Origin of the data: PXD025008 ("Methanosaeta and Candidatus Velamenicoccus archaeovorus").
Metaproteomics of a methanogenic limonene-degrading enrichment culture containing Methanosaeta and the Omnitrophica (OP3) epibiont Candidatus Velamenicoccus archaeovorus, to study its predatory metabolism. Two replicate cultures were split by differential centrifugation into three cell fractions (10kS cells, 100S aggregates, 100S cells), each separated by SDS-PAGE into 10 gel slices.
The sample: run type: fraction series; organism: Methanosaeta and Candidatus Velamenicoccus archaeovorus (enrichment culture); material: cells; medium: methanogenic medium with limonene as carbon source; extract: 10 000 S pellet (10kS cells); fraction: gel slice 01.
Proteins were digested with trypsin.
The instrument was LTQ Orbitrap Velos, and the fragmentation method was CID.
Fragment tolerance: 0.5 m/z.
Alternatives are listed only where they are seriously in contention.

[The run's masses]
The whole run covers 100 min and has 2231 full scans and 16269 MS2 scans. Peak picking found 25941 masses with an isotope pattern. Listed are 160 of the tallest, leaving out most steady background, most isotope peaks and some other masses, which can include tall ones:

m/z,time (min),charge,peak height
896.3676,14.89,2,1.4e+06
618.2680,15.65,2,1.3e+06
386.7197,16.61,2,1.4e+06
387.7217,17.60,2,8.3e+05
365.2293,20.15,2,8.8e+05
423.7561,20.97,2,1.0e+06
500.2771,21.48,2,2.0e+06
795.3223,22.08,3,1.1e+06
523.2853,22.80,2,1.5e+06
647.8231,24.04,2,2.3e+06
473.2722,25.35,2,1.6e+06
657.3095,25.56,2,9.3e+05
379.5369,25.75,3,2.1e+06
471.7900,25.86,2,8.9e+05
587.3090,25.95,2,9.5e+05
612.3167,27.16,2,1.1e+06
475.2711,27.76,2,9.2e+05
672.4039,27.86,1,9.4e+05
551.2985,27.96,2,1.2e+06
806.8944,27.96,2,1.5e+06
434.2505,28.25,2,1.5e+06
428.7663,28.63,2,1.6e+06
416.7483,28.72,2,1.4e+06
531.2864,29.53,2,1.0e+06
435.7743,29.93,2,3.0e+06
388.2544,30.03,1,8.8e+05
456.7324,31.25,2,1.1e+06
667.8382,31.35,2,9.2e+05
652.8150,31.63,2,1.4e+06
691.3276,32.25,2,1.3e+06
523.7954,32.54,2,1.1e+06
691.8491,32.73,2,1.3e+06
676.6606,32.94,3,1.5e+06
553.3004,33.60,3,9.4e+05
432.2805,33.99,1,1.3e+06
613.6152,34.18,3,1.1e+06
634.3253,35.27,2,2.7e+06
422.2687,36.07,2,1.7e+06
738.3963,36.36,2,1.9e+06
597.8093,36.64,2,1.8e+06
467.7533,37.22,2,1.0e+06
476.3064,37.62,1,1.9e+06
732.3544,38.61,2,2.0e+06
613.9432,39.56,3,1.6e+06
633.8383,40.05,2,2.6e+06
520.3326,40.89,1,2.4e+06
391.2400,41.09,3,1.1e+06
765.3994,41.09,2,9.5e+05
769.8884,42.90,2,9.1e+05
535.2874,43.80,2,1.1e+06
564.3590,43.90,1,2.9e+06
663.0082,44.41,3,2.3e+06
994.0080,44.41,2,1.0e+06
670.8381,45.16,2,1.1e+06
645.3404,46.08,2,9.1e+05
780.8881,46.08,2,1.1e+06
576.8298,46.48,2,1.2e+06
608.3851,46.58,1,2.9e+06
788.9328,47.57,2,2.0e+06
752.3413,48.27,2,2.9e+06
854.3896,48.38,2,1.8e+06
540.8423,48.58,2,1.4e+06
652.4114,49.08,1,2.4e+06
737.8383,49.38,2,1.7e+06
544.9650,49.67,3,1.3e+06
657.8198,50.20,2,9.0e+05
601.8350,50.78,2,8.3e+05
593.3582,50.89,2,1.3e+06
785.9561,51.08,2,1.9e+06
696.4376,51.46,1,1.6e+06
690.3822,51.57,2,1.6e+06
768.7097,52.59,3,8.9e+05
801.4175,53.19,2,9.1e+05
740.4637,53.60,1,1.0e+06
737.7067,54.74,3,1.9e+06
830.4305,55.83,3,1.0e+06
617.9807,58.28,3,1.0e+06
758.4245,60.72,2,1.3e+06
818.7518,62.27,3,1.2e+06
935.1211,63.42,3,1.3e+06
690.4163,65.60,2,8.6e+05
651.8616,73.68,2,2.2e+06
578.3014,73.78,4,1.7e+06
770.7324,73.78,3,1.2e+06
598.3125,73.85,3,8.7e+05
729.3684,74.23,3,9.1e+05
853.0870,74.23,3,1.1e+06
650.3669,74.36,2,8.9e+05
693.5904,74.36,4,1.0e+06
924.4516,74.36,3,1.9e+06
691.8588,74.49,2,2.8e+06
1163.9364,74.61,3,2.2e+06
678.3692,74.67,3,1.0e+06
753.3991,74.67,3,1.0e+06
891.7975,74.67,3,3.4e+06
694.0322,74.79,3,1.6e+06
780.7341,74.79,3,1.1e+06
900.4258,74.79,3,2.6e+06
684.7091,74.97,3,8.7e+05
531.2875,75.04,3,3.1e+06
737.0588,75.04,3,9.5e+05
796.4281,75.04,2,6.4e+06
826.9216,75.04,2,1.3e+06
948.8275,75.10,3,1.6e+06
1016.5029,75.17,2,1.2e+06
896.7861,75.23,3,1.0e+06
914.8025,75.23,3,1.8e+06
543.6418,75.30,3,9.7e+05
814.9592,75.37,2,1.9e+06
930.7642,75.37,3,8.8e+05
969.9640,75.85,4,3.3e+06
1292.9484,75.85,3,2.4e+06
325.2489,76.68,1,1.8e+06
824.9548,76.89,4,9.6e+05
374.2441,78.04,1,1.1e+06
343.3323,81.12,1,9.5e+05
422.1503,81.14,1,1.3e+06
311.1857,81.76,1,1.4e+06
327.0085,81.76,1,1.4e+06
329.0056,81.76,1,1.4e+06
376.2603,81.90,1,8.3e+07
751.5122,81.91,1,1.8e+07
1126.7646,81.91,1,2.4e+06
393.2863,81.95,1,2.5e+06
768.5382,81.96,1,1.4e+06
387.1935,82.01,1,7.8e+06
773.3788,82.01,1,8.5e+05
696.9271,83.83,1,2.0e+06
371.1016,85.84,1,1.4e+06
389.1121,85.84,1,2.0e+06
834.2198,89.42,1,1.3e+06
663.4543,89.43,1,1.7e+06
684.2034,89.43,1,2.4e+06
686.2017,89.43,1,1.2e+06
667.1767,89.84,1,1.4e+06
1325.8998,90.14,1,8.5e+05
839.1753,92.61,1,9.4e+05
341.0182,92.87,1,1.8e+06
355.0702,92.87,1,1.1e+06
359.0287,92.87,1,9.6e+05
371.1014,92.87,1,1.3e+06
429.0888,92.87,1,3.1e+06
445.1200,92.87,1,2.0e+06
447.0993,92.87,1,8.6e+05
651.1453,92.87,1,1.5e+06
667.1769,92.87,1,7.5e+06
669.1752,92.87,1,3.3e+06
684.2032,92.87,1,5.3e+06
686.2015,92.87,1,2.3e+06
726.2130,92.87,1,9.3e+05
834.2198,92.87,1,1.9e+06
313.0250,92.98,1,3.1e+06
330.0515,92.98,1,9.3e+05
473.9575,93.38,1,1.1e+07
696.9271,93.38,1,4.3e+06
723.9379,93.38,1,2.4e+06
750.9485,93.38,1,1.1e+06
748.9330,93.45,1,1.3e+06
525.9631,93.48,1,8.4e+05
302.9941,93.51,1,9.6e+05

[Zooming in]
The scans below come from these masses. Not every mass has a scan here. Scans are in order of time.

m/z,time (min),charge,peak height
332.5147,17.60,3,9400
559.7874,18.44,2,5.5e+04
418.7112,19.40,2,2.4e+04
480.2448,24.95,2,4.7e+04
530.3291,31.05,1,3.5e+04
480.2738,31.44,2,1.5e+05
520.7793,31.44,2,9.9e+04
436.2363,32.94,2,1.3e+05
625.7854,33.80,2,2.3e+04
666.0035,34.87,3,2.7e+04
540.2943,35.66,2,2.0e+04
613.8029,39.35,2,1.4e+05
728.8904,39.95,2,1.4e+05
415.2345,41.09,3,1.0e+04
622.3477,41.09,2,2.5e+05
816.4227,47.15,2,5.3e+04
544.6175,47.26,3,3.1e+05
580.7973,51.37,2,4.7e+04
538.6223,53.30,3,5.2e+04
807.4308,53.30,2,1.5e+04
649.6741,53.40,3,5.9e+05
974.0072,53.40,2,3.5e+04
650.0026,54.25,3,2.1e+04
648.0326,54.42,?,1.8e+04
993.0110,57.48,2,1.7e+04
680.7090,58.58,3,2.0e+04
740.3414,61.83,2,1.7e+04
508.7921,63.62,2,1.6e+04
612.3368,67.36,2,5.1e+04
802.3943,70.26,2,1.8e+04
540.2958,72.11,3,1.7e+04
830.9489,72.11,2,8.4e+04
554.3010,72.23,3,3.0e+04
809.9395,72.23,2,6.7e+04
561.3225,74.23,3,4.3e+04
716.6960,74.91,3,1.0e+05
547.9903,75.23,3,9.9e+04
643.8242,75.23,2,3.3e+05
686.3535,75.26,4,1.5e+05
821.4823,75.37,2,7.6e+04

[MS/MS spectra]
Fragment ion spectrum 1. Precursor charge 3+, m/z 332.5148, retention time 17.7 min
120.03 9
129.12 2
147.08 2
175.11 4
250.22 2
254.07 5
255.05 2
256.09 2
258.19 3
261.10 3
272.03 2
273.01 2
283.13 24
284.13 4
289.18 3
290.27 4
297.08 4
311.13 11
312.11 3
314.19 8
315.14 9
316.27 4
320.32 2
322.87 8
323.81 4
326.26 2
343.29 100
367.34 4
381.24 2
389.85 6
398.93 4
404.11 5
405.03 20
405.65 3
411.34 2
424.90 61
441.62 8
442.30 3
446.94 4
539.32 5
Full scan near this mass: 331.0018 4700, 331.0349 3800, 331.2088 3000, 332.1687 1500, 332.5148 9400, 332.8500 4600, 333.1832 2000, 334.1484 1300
Rank 1: FYGERPVK
How sure: 98%
Peak identities: 147.08 [y1], 250.22 [y4²⁺], 315.14 [y5²⁺], 424.90 [y7²⁺], 311.13 [b2], 283.13 [a2], 343.29 [y3 or y6²⁺], 120.03 [immonium F]

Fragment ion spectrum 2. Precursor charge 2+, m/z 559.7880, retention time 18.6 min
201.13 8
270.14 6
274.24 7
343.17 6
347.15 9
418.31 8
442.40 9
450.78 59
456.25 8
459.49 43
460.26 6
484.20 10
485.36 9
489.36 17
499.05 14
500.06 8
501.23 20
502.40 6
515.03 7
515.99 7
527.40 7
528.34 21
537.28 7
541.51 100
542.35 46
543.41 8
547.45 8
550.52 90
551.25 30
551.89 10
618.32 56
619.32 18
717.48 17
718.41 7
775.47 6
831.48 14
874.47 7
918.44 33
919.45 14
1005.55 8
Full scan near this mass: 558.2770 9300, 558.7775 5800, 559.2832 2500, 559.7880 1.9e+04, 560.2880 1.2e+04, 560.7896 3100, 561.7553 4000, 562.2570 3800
Rank 1: LSSNVEAAAEK
How sure: 99%
Peak identities: 347.15 [y3], 418.31 [y4], 489.36 [y5], 618.32 [y6], 717.48 [y7], 831.48 [y8], 918.44 [y9], 459.49 [y9²⁺], 1005.55 [y10], 201.13 [b2], 501.23 [b5], 270.14 [b3-H2O], 484.20 [b5-NH3], 550.52 [precursor-H2O²⁺], 502.40 [b5 13C], 619.32 [y6 13C], 718.41 [y7 13C], 919.45 [y9 13C]

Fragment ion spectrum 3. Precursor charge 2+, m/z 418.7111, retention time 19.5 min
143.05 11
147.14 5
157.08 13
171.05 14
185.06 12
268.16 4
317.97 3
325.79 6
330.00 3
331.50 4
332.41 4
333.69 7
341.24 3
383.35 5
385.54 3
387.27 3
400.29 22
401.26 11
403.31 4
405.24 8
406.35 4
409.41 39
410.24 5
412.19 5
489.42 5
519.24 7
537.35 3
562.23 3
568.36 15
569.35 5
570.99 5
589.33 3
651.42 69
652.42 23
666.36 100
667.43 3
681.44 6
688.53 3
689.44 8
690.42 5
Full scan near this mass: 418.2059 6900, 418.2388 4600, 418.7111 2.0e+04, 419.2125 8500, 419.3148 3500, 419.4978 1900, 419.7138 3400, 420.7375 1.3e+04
Rank 1: AVFDQEK
How sure: 90%
Peak identities: 147.14 [y1], 519.24 [y4], 666.36 [y5], 333.69 [y5²⁺], 383.35 [y6²⁺], 171.05 [b2], 387.27 [y3-NH3], 143.05 [a2], 405.24 [a4], 409.41 [precursor-H2O²⁺], 667.43 [y5 13C]

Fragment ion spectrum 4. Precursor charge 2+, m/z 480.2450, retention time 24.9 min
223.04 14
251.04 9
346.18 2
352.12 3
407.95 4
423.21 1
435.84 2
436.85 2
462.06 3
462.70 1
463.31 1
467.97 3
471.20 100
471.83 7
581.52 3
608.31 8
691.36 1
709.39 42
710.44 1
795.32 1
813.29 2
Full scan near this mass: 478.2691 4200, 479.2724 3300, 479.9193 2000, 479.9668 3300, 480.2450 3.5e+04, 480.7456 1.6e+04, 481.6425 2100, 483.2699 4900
Rank 1: SYTGQYLK
How sure: 99%
Peak identities: 423.21 [y3], 608.31 [y5], 709.39 [y6], 436.85 [y7²⁺], 251.04 [b2], 352.12 [b3], 813.29 [b7], 691.36 [y6-H2O], 795.32 [b7-H2O], 223.04 [a2], 471.20 [precursor-H2O²⁺], 710.44 [y6 13C]

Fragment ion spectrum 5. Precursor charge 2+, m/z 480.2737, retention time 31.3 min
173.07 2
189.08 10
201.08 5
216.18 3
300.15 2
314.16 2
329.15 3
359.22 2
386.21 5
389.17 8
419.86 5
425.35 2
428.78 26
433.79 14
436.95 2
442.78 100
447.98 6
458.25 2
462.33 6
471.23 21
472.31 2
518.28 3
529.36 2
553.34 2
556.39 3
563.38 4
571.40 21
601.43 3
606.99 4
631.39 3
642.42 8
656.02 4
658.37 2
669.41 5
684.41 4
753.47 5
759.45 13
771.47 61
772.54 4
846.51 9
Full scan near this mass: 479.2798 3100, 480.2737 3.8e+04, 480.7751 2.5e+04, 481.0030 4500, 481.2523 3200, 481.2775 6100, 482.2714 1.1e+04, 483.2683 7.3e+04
Rank 1: ISKIEAELG
How sure: 99%
Peak identities: 189.08 [y2], 389.17 [y4], 518.28 [y5], 631.39 [y6], 759.45 [y7], 846.51 [y8], 201.08 [b2], 329.15 [b3], 571.40 [b5], 642.42 [b6], 771.47 [b7], 442.78 [b8²⁺], 300.15 [y3-H2O], 425.35 [b4-NH3], 553.34 [b5-H2O], 753.47 [b7-H2O], 433.79 [b8-H2O²⁺], 471.23 [precursor-H2O²⁺], 772.54 [b7 13C]

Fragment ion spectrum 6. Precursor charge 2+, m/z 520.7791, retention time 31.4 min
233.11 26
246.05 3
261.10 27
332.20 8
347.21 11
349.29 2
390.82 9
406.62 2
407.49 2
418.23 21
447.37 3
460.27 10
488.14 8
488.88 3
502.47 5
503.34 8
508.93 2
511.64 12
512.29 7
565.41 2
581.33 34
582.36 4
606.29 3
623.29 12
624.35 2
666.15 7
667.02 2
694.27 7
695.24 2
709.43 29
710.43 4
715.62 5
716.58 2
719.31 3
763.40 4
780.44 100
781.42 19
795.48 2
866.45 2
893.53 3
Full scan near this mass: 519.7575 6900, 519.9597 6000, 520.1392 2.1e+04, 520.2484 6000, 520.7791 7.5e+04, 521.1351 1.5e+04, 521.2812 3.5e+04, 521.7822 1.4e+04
Rank 1: FLAQYATAR
How sure: 99%
Peak identities: 246.05 [y2], 347.21 [y3], 418.23 [y4], 581.33 [y5], 709.43 [y6], 780.44 [y7], 390.82 [y7²⁺], 893.53 [y8], 447.37 [y8²⁺], 261.10 [b2], 332.20 [b3], 460.27 [b4], 623.29 [b5], 694.27 [b6], 795.48 [b7], 866.45 [b8], 763.40 [y7-NH3], 606.29 [b5-NH3], 233.11 [a2], 511.64 [precursor-H2O²⁺], 582.36 [y5 13C], 624.35 [b5 13C], 695.24 [b6 13C], 710.43 [y6 13C], 781.42 [y7 13C]

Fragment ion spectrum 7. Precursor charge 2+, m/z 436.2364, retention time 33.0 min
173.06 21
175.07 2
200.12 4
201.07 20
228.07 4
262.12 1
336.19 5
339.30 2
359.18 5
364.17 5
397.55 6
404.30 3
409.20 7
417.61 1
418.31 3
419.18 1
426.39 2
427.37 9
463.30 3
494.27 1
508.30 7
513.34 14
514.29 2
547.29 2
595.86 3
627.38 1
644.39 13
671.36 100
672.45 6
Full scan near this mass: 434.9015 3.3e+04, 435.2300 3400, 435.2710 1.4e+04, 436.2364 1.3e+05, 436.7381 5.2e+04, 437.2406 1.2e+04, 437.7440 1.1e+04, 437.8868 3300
Rank 1: TVYVFSR
How sure: 99%
Peak identities: 175.07 [y1], 262.12 [y2], 409.20 [y3], 508.30 [y4], 671.36 [y5], 201.07 [b2], 364.17 [b3], 463.30 [b4], 173.06 [a2], 427.37 [precursor-H2O²⁺], 672.45 [y5 13C]

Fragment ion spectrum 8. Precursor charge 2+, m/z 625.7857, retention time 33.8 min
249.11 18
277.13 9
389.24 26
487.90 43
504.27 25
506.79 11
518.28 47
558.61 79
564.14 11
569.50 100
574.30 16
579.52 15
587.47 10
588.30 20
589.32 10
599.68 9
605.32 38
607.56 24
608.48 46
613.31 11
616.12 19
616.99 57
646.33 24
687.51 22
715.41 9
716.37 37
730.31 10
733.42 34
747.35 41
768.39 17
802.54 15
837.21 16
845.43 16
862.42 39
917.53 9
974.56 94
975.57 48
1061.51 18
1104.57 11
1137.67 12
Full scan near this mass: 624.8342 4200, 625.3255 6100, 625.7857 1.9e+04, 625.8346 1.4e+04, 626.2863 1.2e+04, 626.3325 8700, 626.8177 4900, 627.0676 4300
Rank 1: FENLTGAEAQNG
How sure: 99%
Peak identities: 389.24 [y4], 518.28 [y5], 589.32 [y6], 646.33 [y7], 747.35 [y8], 974.56 [y10], 277.13 [b2], 504.27 [b4], 605.32 [b5], 733.42 [b7], 862.42 [b8], 1061.51 [b10], 730.31 [y8-NH3], 588.30 [b5-NH3], 715.41 [b7-H2O], 716.37 [b7-NH3], 845.43 [b8-NH3], 249.11 [a2], 616.99 [precursor-H2O²⁺], 975.57 [y10 13C]

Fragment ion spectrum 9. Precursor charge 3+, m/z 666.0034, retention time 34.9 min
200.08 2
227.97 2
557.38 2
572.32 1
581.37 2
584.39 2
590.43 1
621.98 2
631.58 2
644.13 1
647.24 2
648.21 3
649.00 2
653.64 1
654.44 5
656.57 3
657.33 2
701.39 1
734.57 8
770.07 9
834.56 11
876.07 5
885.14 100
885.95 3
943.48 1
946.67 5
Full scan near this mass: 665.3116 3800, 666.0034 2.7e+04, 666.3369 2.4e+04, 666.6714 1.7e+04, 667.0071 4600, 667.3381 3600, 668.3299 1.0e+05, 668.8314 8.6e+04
Rank 1: NITEAGTSYSVLQGNDKAK
How sure: 60%
Peak identities: 734.57 [y14²⁺], 770.07 [y15²⁺], 834.56 [y16²⁺], 885.14 [y17²⁺], 227.97 [b2], 557.38 [y5-H2O], 876.07 [y17-H2O²⁺]

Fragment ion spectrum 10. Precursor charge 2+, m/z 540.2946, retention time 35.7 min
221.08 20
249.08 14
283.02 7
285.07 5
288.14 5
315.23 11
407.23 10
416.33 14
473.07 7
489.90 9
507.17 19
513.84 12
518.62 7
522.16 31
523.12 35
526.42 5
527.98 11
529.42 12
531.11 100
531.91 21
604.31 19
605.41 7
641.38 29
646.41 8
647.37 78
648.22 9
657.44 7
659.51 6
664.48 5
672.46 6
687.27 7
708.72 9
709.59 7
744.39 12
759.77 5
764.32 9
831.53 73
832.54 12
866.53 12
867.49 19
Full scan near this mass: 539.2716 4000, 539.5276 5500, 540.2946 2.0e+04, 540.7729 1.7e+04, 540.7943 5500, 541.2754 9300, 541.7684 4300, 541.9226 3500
Rank 1: TFSSQIQLR
How sure: 99%
Peak identities: 288.14 [y2], 416.33 [y3], 529.42 [y4], 657.44 [y5], 744.39 [y6], 831.53 [y7], 489.90 [y8²⁺], 249.08 [b2], 664.48 [b6], 407.23 [y7-H2O²⁺], 646.41 [b6-H2O], 647.37 [b6-NH3], 221.08 [a2], 531.11 [precursor-H2O²⁺], 648.22 [b6-NH3 13C], 832.54 [y7 13C]

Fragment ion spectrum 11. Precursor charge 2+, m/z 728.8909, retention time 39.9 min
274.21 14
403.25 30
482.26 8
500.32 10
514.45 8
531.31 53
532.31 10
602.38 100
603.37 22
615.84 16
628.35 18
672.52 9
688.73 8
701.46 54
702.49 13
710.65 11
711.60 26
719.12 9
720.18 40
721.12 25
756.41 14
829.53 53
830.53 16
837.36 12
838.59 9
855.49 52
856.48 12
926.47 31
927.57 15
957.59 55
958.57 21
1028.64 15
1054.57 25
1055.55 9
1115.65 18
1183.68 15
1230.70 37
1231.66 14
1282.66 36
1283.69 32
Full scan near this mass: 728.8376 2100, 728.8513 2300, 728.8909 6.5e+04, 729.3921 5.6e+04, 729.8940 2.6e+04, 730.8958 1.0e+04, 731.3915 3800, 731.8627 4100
Rank 1: LIDSAQQVAQEVR
How sure: 99%
Peak identities: 274.21 [y2], 403.25 [y3], 531.31 [y4], 602.38 [y5], 701.46 [y6], 829.53 [y7], 957.59 [y8], 1028.64 [y9], 1115.65 [y10], 1230.70 [y11], 615.84 [y11²⁺], 672.52 [y12²⁺], 500.32 [b5], 628.35 [b6], 756.41 [b7], 855.49 [b8], 926.47 [b9], 1054.57 [b10], 1183.68 [b11], 1282.66 [b12], 482.26 [b5-H2O], 720.18 [precursor-H2O²⁺], 532.31 [y4 13C], 603.37 [y5 13C], 702.49 [y6 13C], 830.53 [y7 13C], 856.48 [b8 13C], 927.57 [b9 13C], 958.57 [y8 13C], 1055.55 [b10 13C], 1231.66 [y11 13C], 1283.69 [b12 13C]

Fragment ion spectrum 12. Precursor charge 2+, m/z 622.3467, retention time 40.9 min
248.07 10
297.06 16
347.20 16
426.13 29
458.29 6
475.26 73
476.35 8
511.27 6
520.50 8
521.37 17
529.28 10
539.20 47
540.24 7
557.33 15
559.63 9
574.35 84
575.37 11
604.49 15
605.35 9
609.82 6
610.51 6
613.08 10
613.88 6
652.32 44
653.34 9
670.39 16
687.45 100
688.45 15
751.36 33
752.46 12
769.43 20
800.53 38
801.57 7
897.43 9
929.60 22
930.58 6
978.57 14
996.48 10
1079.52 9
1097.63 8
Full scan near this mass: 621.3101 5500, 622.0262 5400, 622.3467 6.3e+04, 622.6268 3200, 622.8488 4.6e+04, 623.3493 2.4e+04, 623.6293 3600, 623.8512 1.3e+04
Rank 1: EGQELLVQVTK
How sure: 99%
Peak identities: 248.07 [y2], 347.20 [y3], 475.26 [y4], 574.35 [y5], 687.45 [y6], 800.53 [y7], 929.60 [y8], 670.39 [b6], 769.43 [b7], 897.43 [b8], 996.48 [b9], 1097.63 [b10], 458.29 [y4-NH3], 520.50 [y9-H2O²⁺], 297.06 [b3-H2O], 426.13 [b4-H2O], 539.20 [b5-H2O], 652.32 [b6-H2O], 751.36 [b7-H2O], 978.57 [b9-H2O], 1079.52 [b10-H2O], 529.28 [y9²⁺ or a5], 557.33 [b5 or y5-NH3], 476.35 [y4 13C], 575.37 [y5 13C], 688.45 [y6 13C], 752.46 [b7-H2O 13C], 801.57 [y7 13C], 930.58 [y8 13C]

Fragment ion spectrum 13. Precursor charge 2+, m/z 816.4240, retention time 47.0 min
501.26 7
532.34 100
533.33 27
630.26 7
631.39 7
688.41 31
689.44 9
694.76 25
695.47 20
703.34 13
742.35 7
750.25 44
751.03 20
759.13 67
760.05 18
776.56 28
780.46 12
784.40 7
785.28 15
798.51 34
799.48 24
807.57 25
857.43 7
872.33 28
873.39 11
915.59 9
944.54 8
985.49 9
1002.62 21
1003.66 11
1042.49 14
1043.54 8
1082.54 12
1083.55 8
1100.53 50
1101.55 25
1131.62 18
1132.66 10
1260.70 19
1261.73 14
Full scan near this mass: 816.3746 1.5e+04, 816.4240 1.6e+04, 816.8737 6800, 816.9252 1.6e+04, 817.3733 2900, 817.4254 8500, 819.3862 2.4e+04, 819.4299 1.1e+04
Rank 1: DQKEESVQGVPFLR
How sure: 99%
Peak identities: 532.34 [y4], 631.39 [y5], 688.41 [y6], 915.59 [y8], 1002.62 [y9], 1131.62 [y10], 1260.70 [y11], 759.13 [y13²⁺], 501.26 [b4], 630.26 [b5], 944.54 [b8], 1100.53 [b10], 1082.54 [b10-H2O], 807.57 [precursor-H2O²⁺], 533.33 [y4 13C], 689.44 [y6 13C], 1003.66 [y9 13C], 1101.55 [b10 13C], 1132.66 [y10 13C], 1261.73 [y11 13C]

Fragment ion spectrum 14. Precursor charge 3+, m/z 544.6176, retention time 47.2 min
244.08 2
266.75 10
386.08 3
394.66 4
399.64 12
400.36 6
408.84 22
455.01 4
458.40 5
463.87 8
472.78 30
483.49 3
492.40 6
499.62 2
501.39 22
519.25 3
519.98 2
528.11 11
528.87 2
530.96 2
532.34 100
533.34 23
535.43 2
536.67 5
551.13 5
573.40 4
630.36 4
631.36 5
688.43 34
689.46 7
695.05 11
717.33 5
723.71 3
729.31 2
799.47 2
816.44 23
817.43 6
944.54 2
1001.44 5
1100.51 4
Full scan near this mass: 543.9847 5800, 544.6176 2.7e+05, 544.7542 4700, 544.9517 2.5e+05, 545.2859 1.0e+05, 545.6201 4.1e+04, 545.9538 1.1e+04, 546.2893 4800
The same neutral mass as scan 13, in a different charge state and at about the same time. Shared peaks include scan 13's b5, b8, b10, y4, y5 and y6.
Rank 1: DQKEESVQGVPFLR
How sure: 99%
Peak identities: 532.34 [y4], 266.75 [y4²⁺], 631.36 [y5], 688.43 [y6], 458.40 [y8²⁺], 695.05 [y12²⁺], 244.08 [b2], 630.36 [b5], 717.33 [b6], 944.54 [b8], 472.78 [b8²⁺], 1001.44 [b9], 1100.51 [b10], 729.31 [b13²⁺], 408.84 [b7²⁺ or y7²⁺], 463.87 [b8-H2O²⁺ or y12³⁺], 501.39 [b9²⁺ or b4], 816.44 [y7 or b7], 533.34 [y4 13C], 689.46 [y6 13C]

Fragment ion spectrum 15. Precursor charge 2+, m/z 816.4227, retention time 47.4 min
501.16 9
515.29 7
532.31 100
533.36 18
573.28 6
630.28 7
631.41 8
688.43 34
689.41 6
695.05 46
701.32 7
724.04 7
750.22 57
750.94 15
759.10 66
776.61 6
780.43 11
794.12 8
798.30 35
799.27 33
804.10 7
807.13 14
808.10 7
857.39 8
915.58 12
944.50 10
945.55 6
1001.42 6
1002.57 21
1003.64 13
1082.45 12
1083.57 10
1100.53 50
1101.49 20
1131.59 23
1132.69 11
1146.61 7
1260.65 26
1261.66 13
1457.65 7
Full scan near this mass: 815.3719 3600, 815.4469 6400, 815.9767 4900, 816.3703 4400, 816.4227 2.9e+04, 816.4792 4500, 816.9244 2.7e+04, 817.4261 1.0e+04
Same neutral mass as scan 14, in a different charge state and at about the same time. The peaks in common include that scan's b5, b8, b9, b10, y4, y5, y6 and y12²⁺.
Rank 1: DQKEESVQGVPFLR
How sure: 99%
Peak identities: 532.31 [y4], 631.41 [y5], 688.43 [y6], 915.58 [y8], 1002.57 [y9], 1131.59 [y10], 1260.65 [y11], 695.05 [y12²⁺], 759.10 [y13²⁺], 501.16 [b4], 630.28 [b5], 944.50 [b8], 1001.42 [b9], 1100.53 [b10], 1457.65 [b13], 515.29 [y4-NH3], 798.30 [b7-H2O], 1082.45 [b10-H2O], 533.36 [y4 13C], 945.55 [b8 13C], 1003.64 [y9 13C], 1083.57 [b10-H2O 13C], 1101.49 [b10 13C], 1132.69 [y10 13C], 1261.66 [y11 13C]

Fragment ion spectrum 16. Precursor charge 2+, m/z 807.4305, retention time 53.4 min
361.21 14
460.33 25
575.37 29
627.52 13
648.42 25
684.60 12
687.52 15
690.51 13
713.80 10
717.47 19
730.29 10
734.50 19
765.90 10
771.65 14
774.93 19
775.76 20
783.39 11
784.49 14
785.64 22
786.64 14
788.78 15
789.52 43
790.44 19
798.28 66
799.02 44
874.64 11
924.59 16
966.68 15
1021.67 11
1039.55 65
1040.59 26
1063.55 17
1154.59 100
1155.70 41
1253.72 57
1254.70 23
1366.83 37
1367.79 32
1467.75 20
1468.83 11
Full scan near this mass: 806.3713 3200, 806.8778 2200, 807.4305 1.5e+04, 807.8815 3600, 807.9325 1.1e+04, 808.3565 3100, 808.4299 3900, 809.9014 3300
Rank 1: RTGGYIYLDDVLTK
How sure: 99%
Peak identities: 361.21 [y3], 460.33 [y4], 575.37 [y5], 690.51 [y6], 966.68 [y8], 648.42 [b6], 924.59 [b8], 1039.55 [b9], 1154.59 [b10], 1253.72 [b11], 627.52 [b11²⁺], 1366.83 [b12], 1467.75 [b13], 734.50 [b13²⁺], 798.28 [precursor-H2O²⁺], 1040.59 [b9 13C], 1155.70 [b10 13C], 1254.70 [b11 13C], 1367.79 [b12 13C], 1468.83 [b13 13C]

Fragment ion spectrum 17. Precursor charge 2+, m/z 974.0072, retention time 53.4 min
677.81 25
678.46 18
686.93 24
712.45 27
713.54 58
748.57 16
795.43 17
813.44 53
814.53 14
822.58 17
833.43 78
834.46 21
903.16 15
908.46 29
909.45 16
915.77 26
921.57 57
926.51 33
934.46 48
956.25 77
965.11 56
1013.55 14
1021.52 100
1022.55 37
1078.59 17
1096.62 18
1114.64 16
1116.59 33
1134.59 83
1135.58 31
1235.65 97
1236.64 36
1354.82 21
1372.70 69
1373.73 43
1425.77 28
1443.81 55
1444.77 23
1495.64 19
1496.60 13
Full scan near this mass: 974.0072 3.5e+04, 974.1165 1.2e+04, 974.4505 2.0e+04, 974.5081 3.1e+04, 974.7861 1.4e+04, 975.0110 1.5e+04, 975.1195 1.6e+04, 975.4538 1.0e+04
Rank 1: GFVSIAHTLSTPNAAFASR
How sure: 90%
Peak identities: 833.43 [y8], 934.46 [y9], 1021.52 [y10], 1134.59 [y11], 1235.65 [y12], 1372.70 [y13], 686.93 [y13²⁺], 1443.81 [y14], 822.58 [y16²⁺], 712.45 [b7], 813.44 [b8], 926.51 [b9], 1013.55 [b10], 1114.64 [b11], 677.81 [y13-H2O²⁺], 1425.77 [y14-H2O], 795.43 [b8-H2O], 908.46 [b9-H2O], 1096.62 [b11-H2O], 965.11 [precursor-H2O²⁺], 814.53 [b8 13C], 834.46 [y8 13C], 909.45 [b9-H2O 13C], 1022.55 [y10 13C], 1135.58 [y11 13C], 1236.64 [y12 13C], 1373.73 [y13 13C], 1444.77 [y14 13C]

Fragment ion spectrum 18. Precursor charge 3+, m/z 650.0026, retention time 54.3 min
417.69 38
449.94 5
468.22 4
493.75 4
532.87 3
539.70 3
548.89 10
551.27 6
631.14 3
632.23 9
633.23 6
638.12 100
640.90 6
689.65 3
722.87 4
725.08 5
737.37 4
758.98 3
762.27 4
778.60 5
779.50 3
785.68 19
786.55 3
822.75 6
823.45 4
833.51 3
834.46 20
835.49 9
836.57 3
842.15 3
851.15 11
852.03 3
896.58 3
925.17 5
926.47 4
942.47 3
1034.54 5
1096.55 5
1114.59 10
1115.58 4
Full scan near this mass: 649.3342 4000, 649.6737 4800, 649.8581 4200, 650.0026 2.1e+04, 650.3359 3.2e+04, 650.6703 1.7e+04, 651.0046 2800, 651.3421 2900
Rank 1: GFVSIAHTLSTPN(+0.98)AAFASR
How sure: 85%
Peak identities: 551.27 [y5], 737.37 [y7], 834.46 [y8], 417.69 [y8²⁺], 468.22 [y9²⁺], 722.87 [y14²⁺], 926.47 [b9], 1114.59 [b11], 1096.55 [b11-H2O], 548.89 [b11-H2O²⁺], 835.49 [y8 13C], 1115.58 [b11 13C]

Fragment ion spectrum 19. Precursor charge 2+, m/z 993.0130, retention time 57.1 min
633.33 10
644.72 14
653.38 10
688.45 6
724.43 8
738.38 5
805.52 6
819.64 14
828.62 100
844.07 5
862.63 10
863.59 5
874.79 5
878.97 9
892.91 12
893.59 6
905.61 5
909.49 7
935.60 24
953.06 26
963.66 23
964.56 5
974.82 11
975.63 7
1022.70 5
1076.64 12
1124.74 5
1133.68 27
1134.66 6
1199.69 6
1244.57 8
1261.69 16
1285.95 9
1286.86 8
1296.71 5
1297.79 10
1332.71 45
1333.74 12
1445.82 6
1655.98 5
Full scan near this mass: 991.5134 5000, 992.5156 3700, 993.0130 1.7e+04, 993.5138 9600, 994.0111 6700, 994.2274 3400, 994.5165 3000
Rank 1: SIEPLIAQGLTTQDEVDR
How sure: 99%
Peak identities: 633.33 [y5], 862.63 [y7], 963.66 [y8], 1076.64 [y9], 1133.68 [y10], 1261.69 [y11], 1332.71 [y12], 1445.82 [y13], 1655.98 [y15], 828.62 [y15²⁺], 892.91 [y16²⁺], 653.38 [b6], 724.43 [b7], 909.49 [b9], 1022.70 [b10], 1244.57 [y11-NH3], 819.64 [y15-H2O²⁺], 863.59 [y7 13C], 964.56 [y8 13C], 1134.66 [y10 13C], 1333.74 [y12 13C]

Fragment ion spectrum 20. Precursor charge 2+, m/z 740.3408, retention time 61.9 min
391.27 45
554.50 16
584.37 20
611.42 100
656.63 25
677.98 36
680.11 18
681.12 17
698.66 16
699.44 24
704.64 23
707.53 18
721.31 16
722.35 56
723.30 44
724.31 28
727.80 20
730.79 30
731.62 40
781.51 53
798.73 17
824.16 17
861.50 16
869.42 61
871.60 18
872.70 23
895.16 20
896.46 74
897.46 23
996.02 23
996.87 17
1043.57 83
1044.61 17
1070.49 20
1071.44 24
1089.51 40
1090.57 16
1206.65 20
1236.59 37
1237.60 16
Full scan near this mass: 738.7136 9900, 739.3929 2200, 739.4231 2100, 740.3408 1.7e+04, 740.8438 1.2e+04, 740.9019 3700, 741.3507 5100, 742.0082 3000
Rank 1: ASDYFDGIGYFPK
How sure: 99%
Peak identities: 391.27 [y3], 554.50 [y4], 611.42 [y5], 781.51 [y7], 896.46 [y8], 1043.57 [y9], 1206.65 [y10], 584.37 [b5], 699.44 [b6], 869.42 [b8], 1089.51 [b10], 1236.59 [b11], 707.53 [y6-NH3], 1071.44 [b10-H2O], 731.62 [precursor-H2O²⁺], 897.46 [y8 13C], 1044.61 [y9 13C], 1090.57 [b10 13C], 1237.60 [b11 13C]

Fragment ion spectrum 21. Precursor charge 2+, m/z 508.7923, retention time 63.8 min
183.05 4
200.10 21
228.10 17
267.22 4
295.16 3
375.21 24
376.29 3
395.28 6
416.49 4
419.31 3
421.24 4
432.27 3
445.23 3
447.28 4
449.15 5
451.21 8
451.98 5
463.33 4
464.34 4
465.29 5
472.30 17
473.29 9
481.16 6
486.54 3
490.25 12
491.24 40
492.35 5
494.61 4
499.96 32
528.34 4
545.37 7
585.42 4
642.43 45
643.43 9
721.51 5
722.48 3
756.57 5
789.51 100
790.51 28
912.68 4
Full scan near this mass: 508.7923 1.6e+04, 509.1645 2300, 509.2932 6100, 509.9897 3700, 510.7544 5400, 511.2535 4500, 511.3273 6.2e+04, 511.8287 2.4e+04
Rank 1: NLFGLPLDK
How sure: 99%
Peak identities: 472.30 [y4], 585.42 [y5], 642.43 [y6], 789.51 [y7], 395.28 [y7²⁺], 228.10 [b2], 432.27 [b4], 545.37 [b5], 528.34 [b5-NH3], 200.10 [a2], 375.21 [b3 or y3], 499.96 [precursor-H2O²⁺], 643.43 [y6 13C], 790.51 [y7 13C]

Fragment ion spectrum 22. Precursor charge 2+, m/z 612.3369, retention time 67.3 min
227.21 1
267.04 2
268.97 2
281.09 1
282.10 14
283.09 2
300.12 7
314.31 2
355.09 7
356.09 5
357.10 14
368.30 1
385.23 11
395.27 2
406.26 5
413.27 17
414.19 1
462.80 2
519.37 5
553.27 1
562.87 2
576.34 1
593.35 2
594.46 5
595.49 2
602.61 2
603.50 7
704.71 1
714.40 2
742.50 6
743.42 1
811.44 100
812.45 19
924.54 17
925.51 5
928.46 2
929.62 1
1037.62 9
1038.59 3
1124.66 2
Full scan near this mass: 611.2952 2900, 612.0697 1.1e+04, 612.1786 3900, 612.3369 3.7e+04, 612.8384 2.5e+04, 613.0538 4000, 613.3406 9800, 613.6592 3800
Rank 1: VSILPSFFGEK
How sure: 99%
Peak identities: 314.31 [y5²⁺], 811.44 [y7], 406.26 [y7²⁺], 924.54 [y8], 462.80 [y8²⁺], 1037.62 [y9], 519.37 [y9²⁺], 300.12 [b3], 413.27 [b4], 282.10 [b3-H2O], 395.27 [b4-H2O], 385.23 [a4], 603.50 [precursor-H2O²⁺], 414.19 [b4 13C], 812.45 [y7 13C], 925.51 [y8 13C], 1038.59 [y9 13C]

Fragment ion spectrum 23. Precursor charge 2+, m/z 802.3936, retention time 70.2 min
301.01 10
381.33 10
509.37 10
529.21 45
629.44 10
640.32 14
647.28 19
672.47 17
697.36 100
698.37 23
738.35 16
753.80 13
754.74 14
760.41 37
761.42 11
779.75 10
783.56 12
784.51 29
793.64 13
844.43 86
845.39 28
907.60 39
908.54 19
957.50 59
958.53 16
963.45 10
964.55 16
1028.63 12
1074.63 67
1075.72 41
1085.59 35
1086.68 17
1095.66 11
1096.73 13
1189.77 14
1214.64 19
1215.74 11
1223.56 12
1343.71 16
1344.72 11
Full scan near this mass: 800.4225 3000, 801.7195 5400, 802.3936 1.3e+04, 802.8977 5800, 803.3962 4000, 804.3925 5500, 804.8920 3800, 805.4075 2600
Rank 1: FLEEGALFGMQSFK
How sure: 99%
Peak identities: 381.33 [y3], 509.37 [y4], 640.32 [y5], 697.36 [y6], 844.43 [y7], 957.50 [y8], 1028.63 [y9], 1085.59 [y10], 1214.64 [y11], 1343.71 [y12], 672.47 [y12²⁺], 647.28 [b6], 760.41 [b7], 907.60 [b8], 964.55 [b9], 1095.66 [b10], 1223.56 [b11], 629.44 [b6-H2O], 793.64 [precursor-H2O²⁺], 698.37 [y6 13C], 761.42 [b7 13C], 845.39 [y7 13C], 908.54 [b8 13C], 958.53 [y8 13C], 1086.68 [y10 13C], 1215.74 [y11 13C], 1344.72 [y12 13C]

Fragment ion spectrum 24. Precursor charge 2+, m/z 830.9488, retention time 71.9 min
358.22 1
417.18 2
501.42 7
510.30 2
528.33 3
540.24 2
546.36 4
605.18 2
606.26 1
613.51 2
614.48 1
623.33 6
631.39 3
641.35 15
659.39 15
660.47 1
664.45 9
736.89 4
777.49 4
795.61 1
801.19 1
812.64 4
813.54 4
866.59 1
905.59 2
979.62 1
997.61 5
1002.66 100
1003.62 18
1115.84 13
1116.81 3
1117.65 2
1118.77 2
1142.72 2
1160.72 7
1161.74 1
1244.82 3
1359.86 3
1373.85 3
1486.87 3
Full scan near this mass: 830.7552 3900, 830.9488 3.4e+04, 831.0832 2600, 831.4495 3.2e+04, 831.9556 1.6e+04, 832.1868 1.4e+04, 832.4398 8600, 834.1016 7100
Rank 1: TSLDELPQLYNVLR
How sure: 99%
Peak identities: 501.42 [y4], 664.45 [y5], 777.49 [y6], 905.59 [y7], 1002.66 [y8], 1115.84 [y9], 1244.82 [y10], 1359.86 [y11], 736.89 [y12²⁺], 546.36 [b5], 659.39 [b6], 997.61 [b9], 1160.72 [b10], 1373.85 [b12], 1486.87 [b13], 528.33 [b5-H2O], 641.35 [b6-H2O], 979.62 [b9-H2O], 631.39 [a6], 660.47 [b6 13C], 1003.62 [y8 13C], 1116.81 [y9 13C], 1161.74 [b10 13C]

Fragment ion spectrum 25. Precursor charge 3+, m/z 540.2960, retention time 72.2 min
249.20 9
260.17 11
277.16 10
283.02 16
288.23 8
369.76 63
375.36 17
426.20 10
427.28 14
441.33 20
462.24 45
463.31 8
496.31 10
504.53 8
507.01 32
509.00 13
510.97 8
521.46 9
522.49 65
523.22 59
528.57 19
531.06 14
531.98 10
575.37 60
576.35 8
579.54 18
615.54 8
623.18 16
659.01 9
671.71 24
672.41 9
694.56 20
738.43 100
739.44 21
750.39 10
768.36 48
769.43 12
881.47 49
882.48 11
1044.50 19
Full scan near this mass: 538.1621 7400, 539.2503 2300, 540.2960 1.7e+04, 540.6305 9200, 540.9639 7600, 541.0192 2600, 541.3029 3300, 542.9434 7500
Rank 1: YLLFSSGIYISDIK
How sure: 99%
Peak identities: 260.17 [y2], 375.36 [y3], 462.24 [y4], 575.37 [y5], 288.23 [y5²⁺], 738.43 [y6], 369.76 [y6²⁺], 426.20 [y7²⁺], 615.54 [y11²⁺], 277.16 [b2], 768.36 [b7], 881.47 [b8], 441.33 [b8²⁺], 1044.50 [b9], 522.49 [b9²⁺], 579.54 [b10²⁺], 623.18 [b11²⁺], 750.39 [b7-H2O], 249.20 [a2], 463.31 [y4 13C], 576.35 [y5 13C], 739.44 [y6 13C], 769.43 [b7 13C], 882.48 [b8 13C]

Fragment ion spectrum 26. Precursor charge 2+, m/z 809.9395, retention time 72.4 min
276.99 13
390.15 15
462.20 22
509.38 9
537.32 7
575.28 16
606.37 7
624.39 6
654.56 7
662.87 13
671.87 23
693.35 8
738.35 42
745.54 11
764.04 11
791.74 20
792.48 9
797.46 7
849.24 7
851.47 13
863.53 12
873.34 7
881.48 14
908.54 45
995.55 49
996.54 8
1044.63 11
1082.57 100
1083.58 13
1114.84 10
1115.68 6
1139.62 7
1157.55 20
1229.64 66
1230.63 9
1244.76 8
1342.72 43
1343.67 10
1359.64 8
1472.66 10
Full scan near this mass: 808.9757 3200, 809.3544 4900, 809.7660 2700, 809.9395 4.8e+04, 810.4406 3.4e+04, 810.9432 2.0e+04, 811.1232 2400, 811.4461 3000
Same neutral mass as scan 25, in a different charge state and at about the same time. The peaks in common include that scan's b2, b8, b9, y4, y5 and y6.
Rank 1: YLLFSSGIYISDIK
How sure: 99%
Peak identities: 462.20 [y4], 575.28 [y5], 738.35 [y6], 851.47 [y7], 908.54 [y8], 995.55 [y9], 1082.57 [y10], 1229.64 [y11], 1342.72 [y12], 671.87 [y12²⁺], 276.99 [b2], 390.15 [b3], 537.32 [b4], 624.39 [b5], 881.48 [b8], 1044.63 [b9], 1157.55 [b10], 1244.76 [b11], 1359.64 [b12], 1472.66 [b13], 662.87 [y12-H2O²⁺], 606.37 [b5-H2O], 693.35 [b6-H2O], 863.53 [b8-H2O], 1139.62 [b10-H2O], 509.38 [a4], 996.54 [y9 13C], 1083.58 [y10 13C], 1230.63 [y11 13C], 1343.67 [y12 13C]

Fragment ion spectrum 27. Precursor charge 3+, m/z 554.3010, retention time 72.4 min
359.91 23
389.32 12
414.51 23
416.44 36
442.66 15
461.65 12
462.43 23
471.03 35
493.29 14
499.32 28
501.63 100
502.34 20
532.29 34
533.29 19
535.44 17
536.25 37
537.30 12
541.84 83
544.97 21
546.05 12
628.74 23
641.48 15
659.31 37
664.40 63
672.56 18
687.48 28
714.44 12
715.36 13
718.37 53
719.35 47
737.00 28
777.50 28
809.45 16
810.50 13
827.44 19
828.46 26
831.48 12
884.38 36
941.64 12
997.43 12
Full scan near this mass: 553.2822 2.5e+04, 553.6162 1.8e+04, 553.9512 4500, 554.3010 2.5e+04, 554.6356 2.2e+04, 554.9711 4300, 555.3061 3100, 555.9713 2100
The same neutral mass as scan 24, at another charge and at about the same time. Recurring here: scan 24's b6, b9, y5, y6 and y12²⁺.
Rank 1: TSLDELPQLYNVLR
How sure: 90%
Peak identities: 664.40 [y5], 777.50 [y6], 501.63 [y8²⁺], 737.00 [y12²⁺], 659.31 [b6], 884.38 [b8], 442.66 [b8²⁺], 997.43 [b9], 499.32 [b9²⁺], 687.48 [b12²⁺], 389.32 [y6²⁺ or a4]

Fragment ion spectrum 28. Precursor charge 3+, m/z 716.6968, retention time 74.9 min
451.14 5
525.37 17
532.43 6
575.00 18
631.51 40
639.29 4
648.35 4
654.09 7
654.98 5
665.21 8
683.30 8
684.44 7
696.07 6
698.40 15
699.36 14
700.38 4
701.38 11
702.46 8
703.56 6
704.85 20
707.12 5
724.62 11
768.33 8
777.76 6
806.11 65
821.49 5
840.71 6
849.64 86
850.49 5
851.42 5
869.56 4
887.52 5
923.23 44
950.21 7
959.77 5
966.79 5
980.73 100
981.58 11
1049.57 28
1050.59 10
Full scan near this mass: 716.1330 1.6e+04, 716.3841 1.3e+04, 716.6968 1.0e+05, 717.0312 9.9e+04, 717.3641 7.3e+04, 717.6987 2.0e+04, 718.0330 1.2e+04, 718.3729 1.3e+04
Rank 1: STDFSYWIVPAIEIVHDR
How sure: 99%
Peak identities: 639.29 [y5], 768.33 [y6], 1049.57 [y9], 525.37 [y9²⁺], 575.00 [y10²⁺], 631.51 [y11²⁺], 724.62 [y12²⁺], 806.11 [y13²⁺], 849.64 [y14²⁺], 923.23 [y15²⁺], 980.73 [y16²⁺], 451.14 [b4], 701.38 [b6], 887.52 [b7], 683.30 [b6-H2O], 1050.59 [y9 13C]

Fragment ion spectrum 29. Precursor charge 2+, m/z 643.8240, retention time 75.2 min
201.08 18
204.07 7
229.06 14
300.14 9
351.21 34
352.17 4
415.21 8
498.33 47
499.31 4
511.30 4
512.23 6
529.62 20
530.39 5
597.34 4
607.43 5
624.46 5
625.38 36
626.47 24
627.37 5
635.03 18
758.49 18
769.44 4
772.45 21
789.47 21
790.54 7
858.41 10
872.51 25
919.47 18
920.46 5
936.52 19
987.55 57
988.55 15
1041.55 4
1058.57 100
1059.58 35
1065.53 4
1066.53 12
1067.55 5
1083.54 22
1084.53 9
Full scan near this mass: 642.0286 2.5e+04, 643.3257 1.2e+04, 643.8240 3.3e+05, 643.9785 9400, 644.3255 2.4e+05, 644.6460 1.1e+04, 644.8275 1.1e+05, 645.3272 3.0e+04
Rank 1: DLADNLFFFGK
How sure: 99%
Peak identities: 204.07 [y2], 351.21 [y3], 498.33 [y4], 758.49 [y6], 872.51 [y7], 987.55 [y8], 1058.57 [y9], 229.06 [b2], 300.14 [b3], 415.21 [b4], 789.47 [b7], 936.52 [b8], 1083.54 [b9], 1041.55 [y9-NH3], 511.30 [b5-H2O], 512.23 [b5-NH3], 624.46 [b6-H2O], 625.38 [b6-NH3], 772.45 [b7-NH3], 919.47 [b8-NH3], 1065.53 [b9-H2O], 1066.53 [b9-NH3], 201.08 [a2], 635.03 [precursor-H2O²⁺], 352.17 [y3 13C], 499.31 [y4 13C], 790.54 [b7 13C], 920.46 [b8-NH3 13C], 988.55 [y8 13C], 1059.58 [y9 13C], 1067.55 [b9-NH3 13C], 1084.53 [b9 13C]

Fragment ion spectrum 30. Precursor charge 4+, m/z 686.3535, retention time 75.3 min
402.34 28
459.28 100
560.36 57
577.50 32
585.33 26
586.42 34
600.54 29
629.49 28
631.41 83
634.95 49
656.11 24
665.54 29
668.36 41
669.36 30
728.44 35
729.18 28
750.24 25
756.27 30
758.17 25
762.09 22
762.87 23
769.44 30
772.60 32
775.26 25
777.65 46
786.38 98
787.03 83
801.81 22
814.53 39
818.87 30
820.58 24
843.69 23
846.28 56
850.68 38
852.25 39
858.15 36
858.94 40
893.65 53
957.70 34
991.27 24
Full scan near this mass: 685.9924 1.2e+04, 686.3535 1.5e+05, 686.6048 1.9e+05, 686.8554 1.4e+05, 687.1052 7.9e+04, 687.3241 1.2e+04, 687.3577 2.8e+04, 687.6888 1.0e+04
Rank 1: GILADDPFQTIDQEGVGELIATGINR
How sure: 90%
Peak identities: 402.34 [y3], 459.28 [y4], 560.36 [y5], 631.41 [y6], 600.54 [y12²⁺], 729.18 [y14²⁺], 786.38 [y15²⁺], 893.65 [y17²⁺], 585.33 [b6], 772.60 [b14²⁺], 850.68 [b16²⁺], 656.11 [y13-H2O²⁺], 991.27 [b19-H2O²⁺], 957.70 [y18²⁺ or b9]

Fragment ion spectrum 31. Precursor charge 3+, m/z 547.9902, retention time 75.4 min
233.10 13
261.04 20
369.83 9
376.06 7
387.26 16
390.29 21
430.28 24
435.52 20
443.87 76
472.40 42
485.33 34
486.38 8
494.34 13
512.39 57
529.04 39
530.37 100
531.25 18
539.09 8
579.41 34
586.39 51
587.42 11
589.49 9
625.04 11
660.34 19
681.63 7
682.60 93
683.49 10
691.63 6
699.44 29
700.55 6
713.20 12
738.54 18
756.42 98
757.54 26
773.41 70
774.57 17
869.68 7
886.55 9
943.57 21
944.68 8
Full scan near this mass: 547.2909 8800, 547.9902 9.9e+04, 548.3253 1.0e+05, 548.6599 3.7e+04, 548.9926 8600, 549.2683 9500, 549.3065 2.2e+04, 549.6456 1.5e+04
Rank 1: LFDAAAALLGLTPAVAK
How sure: 99%
Peak identities: 485.33 [y5], 586.39 [y6], 699.44 [y7], 756.42 [y8], 869.68 [y9], 435.52 [y9²⁺], 691.63 [y15²⁺], 261.04 [b2], 376.06 [b3], 660.34 [b7], 773.41 [b8], 387.26 [b8²⁺], 886.55 [b9], 443.87 [b9²⁺], 943.57 [b10], 472.40 [b10²⁺], 529.04 [b11²⁺], 579.41 [b12²⁺], 713.20 [b15²⁺], 369.83 [y8-H2O²⁺], 625.04 [y14-H2O²⁺], 233.10 [a2], 589.49 [y13-H2O²⁺ or b6], 486.38 [y5 13C], 587.42 [y6 13C], 700.55 [y7 13C], 757.54 [y8 13C], 774.57 [b8 13C], 944.68 [b10 13C]

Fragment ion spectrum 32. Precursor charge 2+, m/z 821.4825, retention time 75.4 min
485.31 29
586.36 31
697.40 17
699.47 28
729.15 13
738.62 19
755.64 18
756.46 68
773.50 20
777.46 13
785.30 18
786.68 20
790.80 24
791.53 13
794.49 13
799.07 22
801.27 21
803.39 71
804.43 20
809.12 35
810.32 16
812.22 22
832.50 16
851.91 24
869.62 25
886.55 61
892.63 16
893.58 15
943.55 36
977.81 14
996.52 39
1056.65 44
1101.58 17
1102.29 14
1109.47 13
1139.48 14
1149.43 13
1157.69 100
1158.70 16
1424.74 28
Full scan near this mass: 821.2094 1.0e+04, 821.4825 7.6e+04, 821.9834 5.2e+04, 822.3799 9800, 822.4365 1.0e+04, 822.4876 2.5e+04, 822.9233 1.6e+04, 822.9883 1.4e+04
Same neutral mass as scan 31, at another charge and at about the same time. The peaks in common include scan 31's b8, b9, b10, y5, y6, y7, y8 and y9.
Rank 1: LFDAAAALLGLTPAVAK
How sure: 90%
Peak identities: 485.31 [y5], 586.36 [y6], 699.47 [y7], 756.46 [y8], 869.62 [y9], 773.50 [b8], 886.55 [b9], 943.55 [b10], 1056.65 [b11], 1157.69 [b12], 1424.74 [b15], 1158.70 [b12 13C]

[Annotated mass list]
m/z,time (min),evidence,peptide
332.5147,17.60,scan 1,FYGERPVK
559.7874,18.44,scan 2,LSSNVEAAAEK
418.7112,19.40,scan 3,AVFDQEK
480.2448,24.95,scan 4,SYTGQYLK
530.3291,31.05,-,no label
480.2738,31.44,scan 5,ISKIEAELG
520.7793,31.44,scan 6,FLAQYATAR
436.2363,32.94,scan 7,TVYVFSR
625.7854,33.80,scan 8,FENLTGAEAQNG
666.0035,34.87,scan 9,NITEAGTSYSVLQGNDKAK (uncertain)
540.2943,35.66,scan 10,TFSSQIQLR
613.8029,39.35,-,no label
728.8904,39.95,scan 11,LIDSAQQVAQEVR
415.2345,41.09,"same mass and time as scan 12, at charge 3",EGQELLVQVTK
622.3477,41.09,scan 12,EGQELLVQVTK
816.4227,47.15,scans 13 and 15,DQKEESVQGVPFLR
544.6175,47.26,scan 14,DQKEESVQGVPFLR
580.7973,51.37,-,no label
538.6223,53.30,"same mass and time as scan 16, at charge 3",RTGGYIYLDDVLTK
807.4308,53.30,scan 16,RTGGYIYLDDVLTK
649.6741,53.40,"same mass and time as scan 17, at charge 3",GFVSIAHTLSTPNAAFASR
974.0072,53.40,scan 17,GFVSIAHTLSTPNAAFASR
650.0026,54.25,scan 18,GFVSIAHTLSTPN(+0.98)AAFASR
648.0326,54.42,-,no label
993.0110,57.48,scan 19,SIEPLIAQGLTTQDEVDR
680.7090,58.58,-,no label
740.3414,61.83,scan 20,ASDYFDGIGYFPK
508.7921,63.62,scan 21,NLFGLPLDK
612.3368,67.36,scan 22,VSILPSFFGEK
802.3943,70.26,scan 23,FLEEGALFGMQSFK
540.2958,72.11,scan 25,YLLFSSGIYISDIK
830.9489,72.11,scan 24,TSLDELPQLYNVLR
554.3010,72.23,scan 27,TSLDELPQLYNVLR
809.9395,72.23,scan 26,YLLFSSGIYISDIK
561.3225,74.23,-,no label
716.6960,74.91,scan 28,STDFSYWIVPAIEIVHDR
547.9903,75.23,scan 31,LFDAAAALLGLTPAVAK
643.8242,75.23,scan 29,DLADNLFFFGK
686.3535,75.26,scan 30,GILADDPFQTIDQEGVGELIATGINR
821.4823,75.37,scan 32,LFDAAAALLGLTPAVAK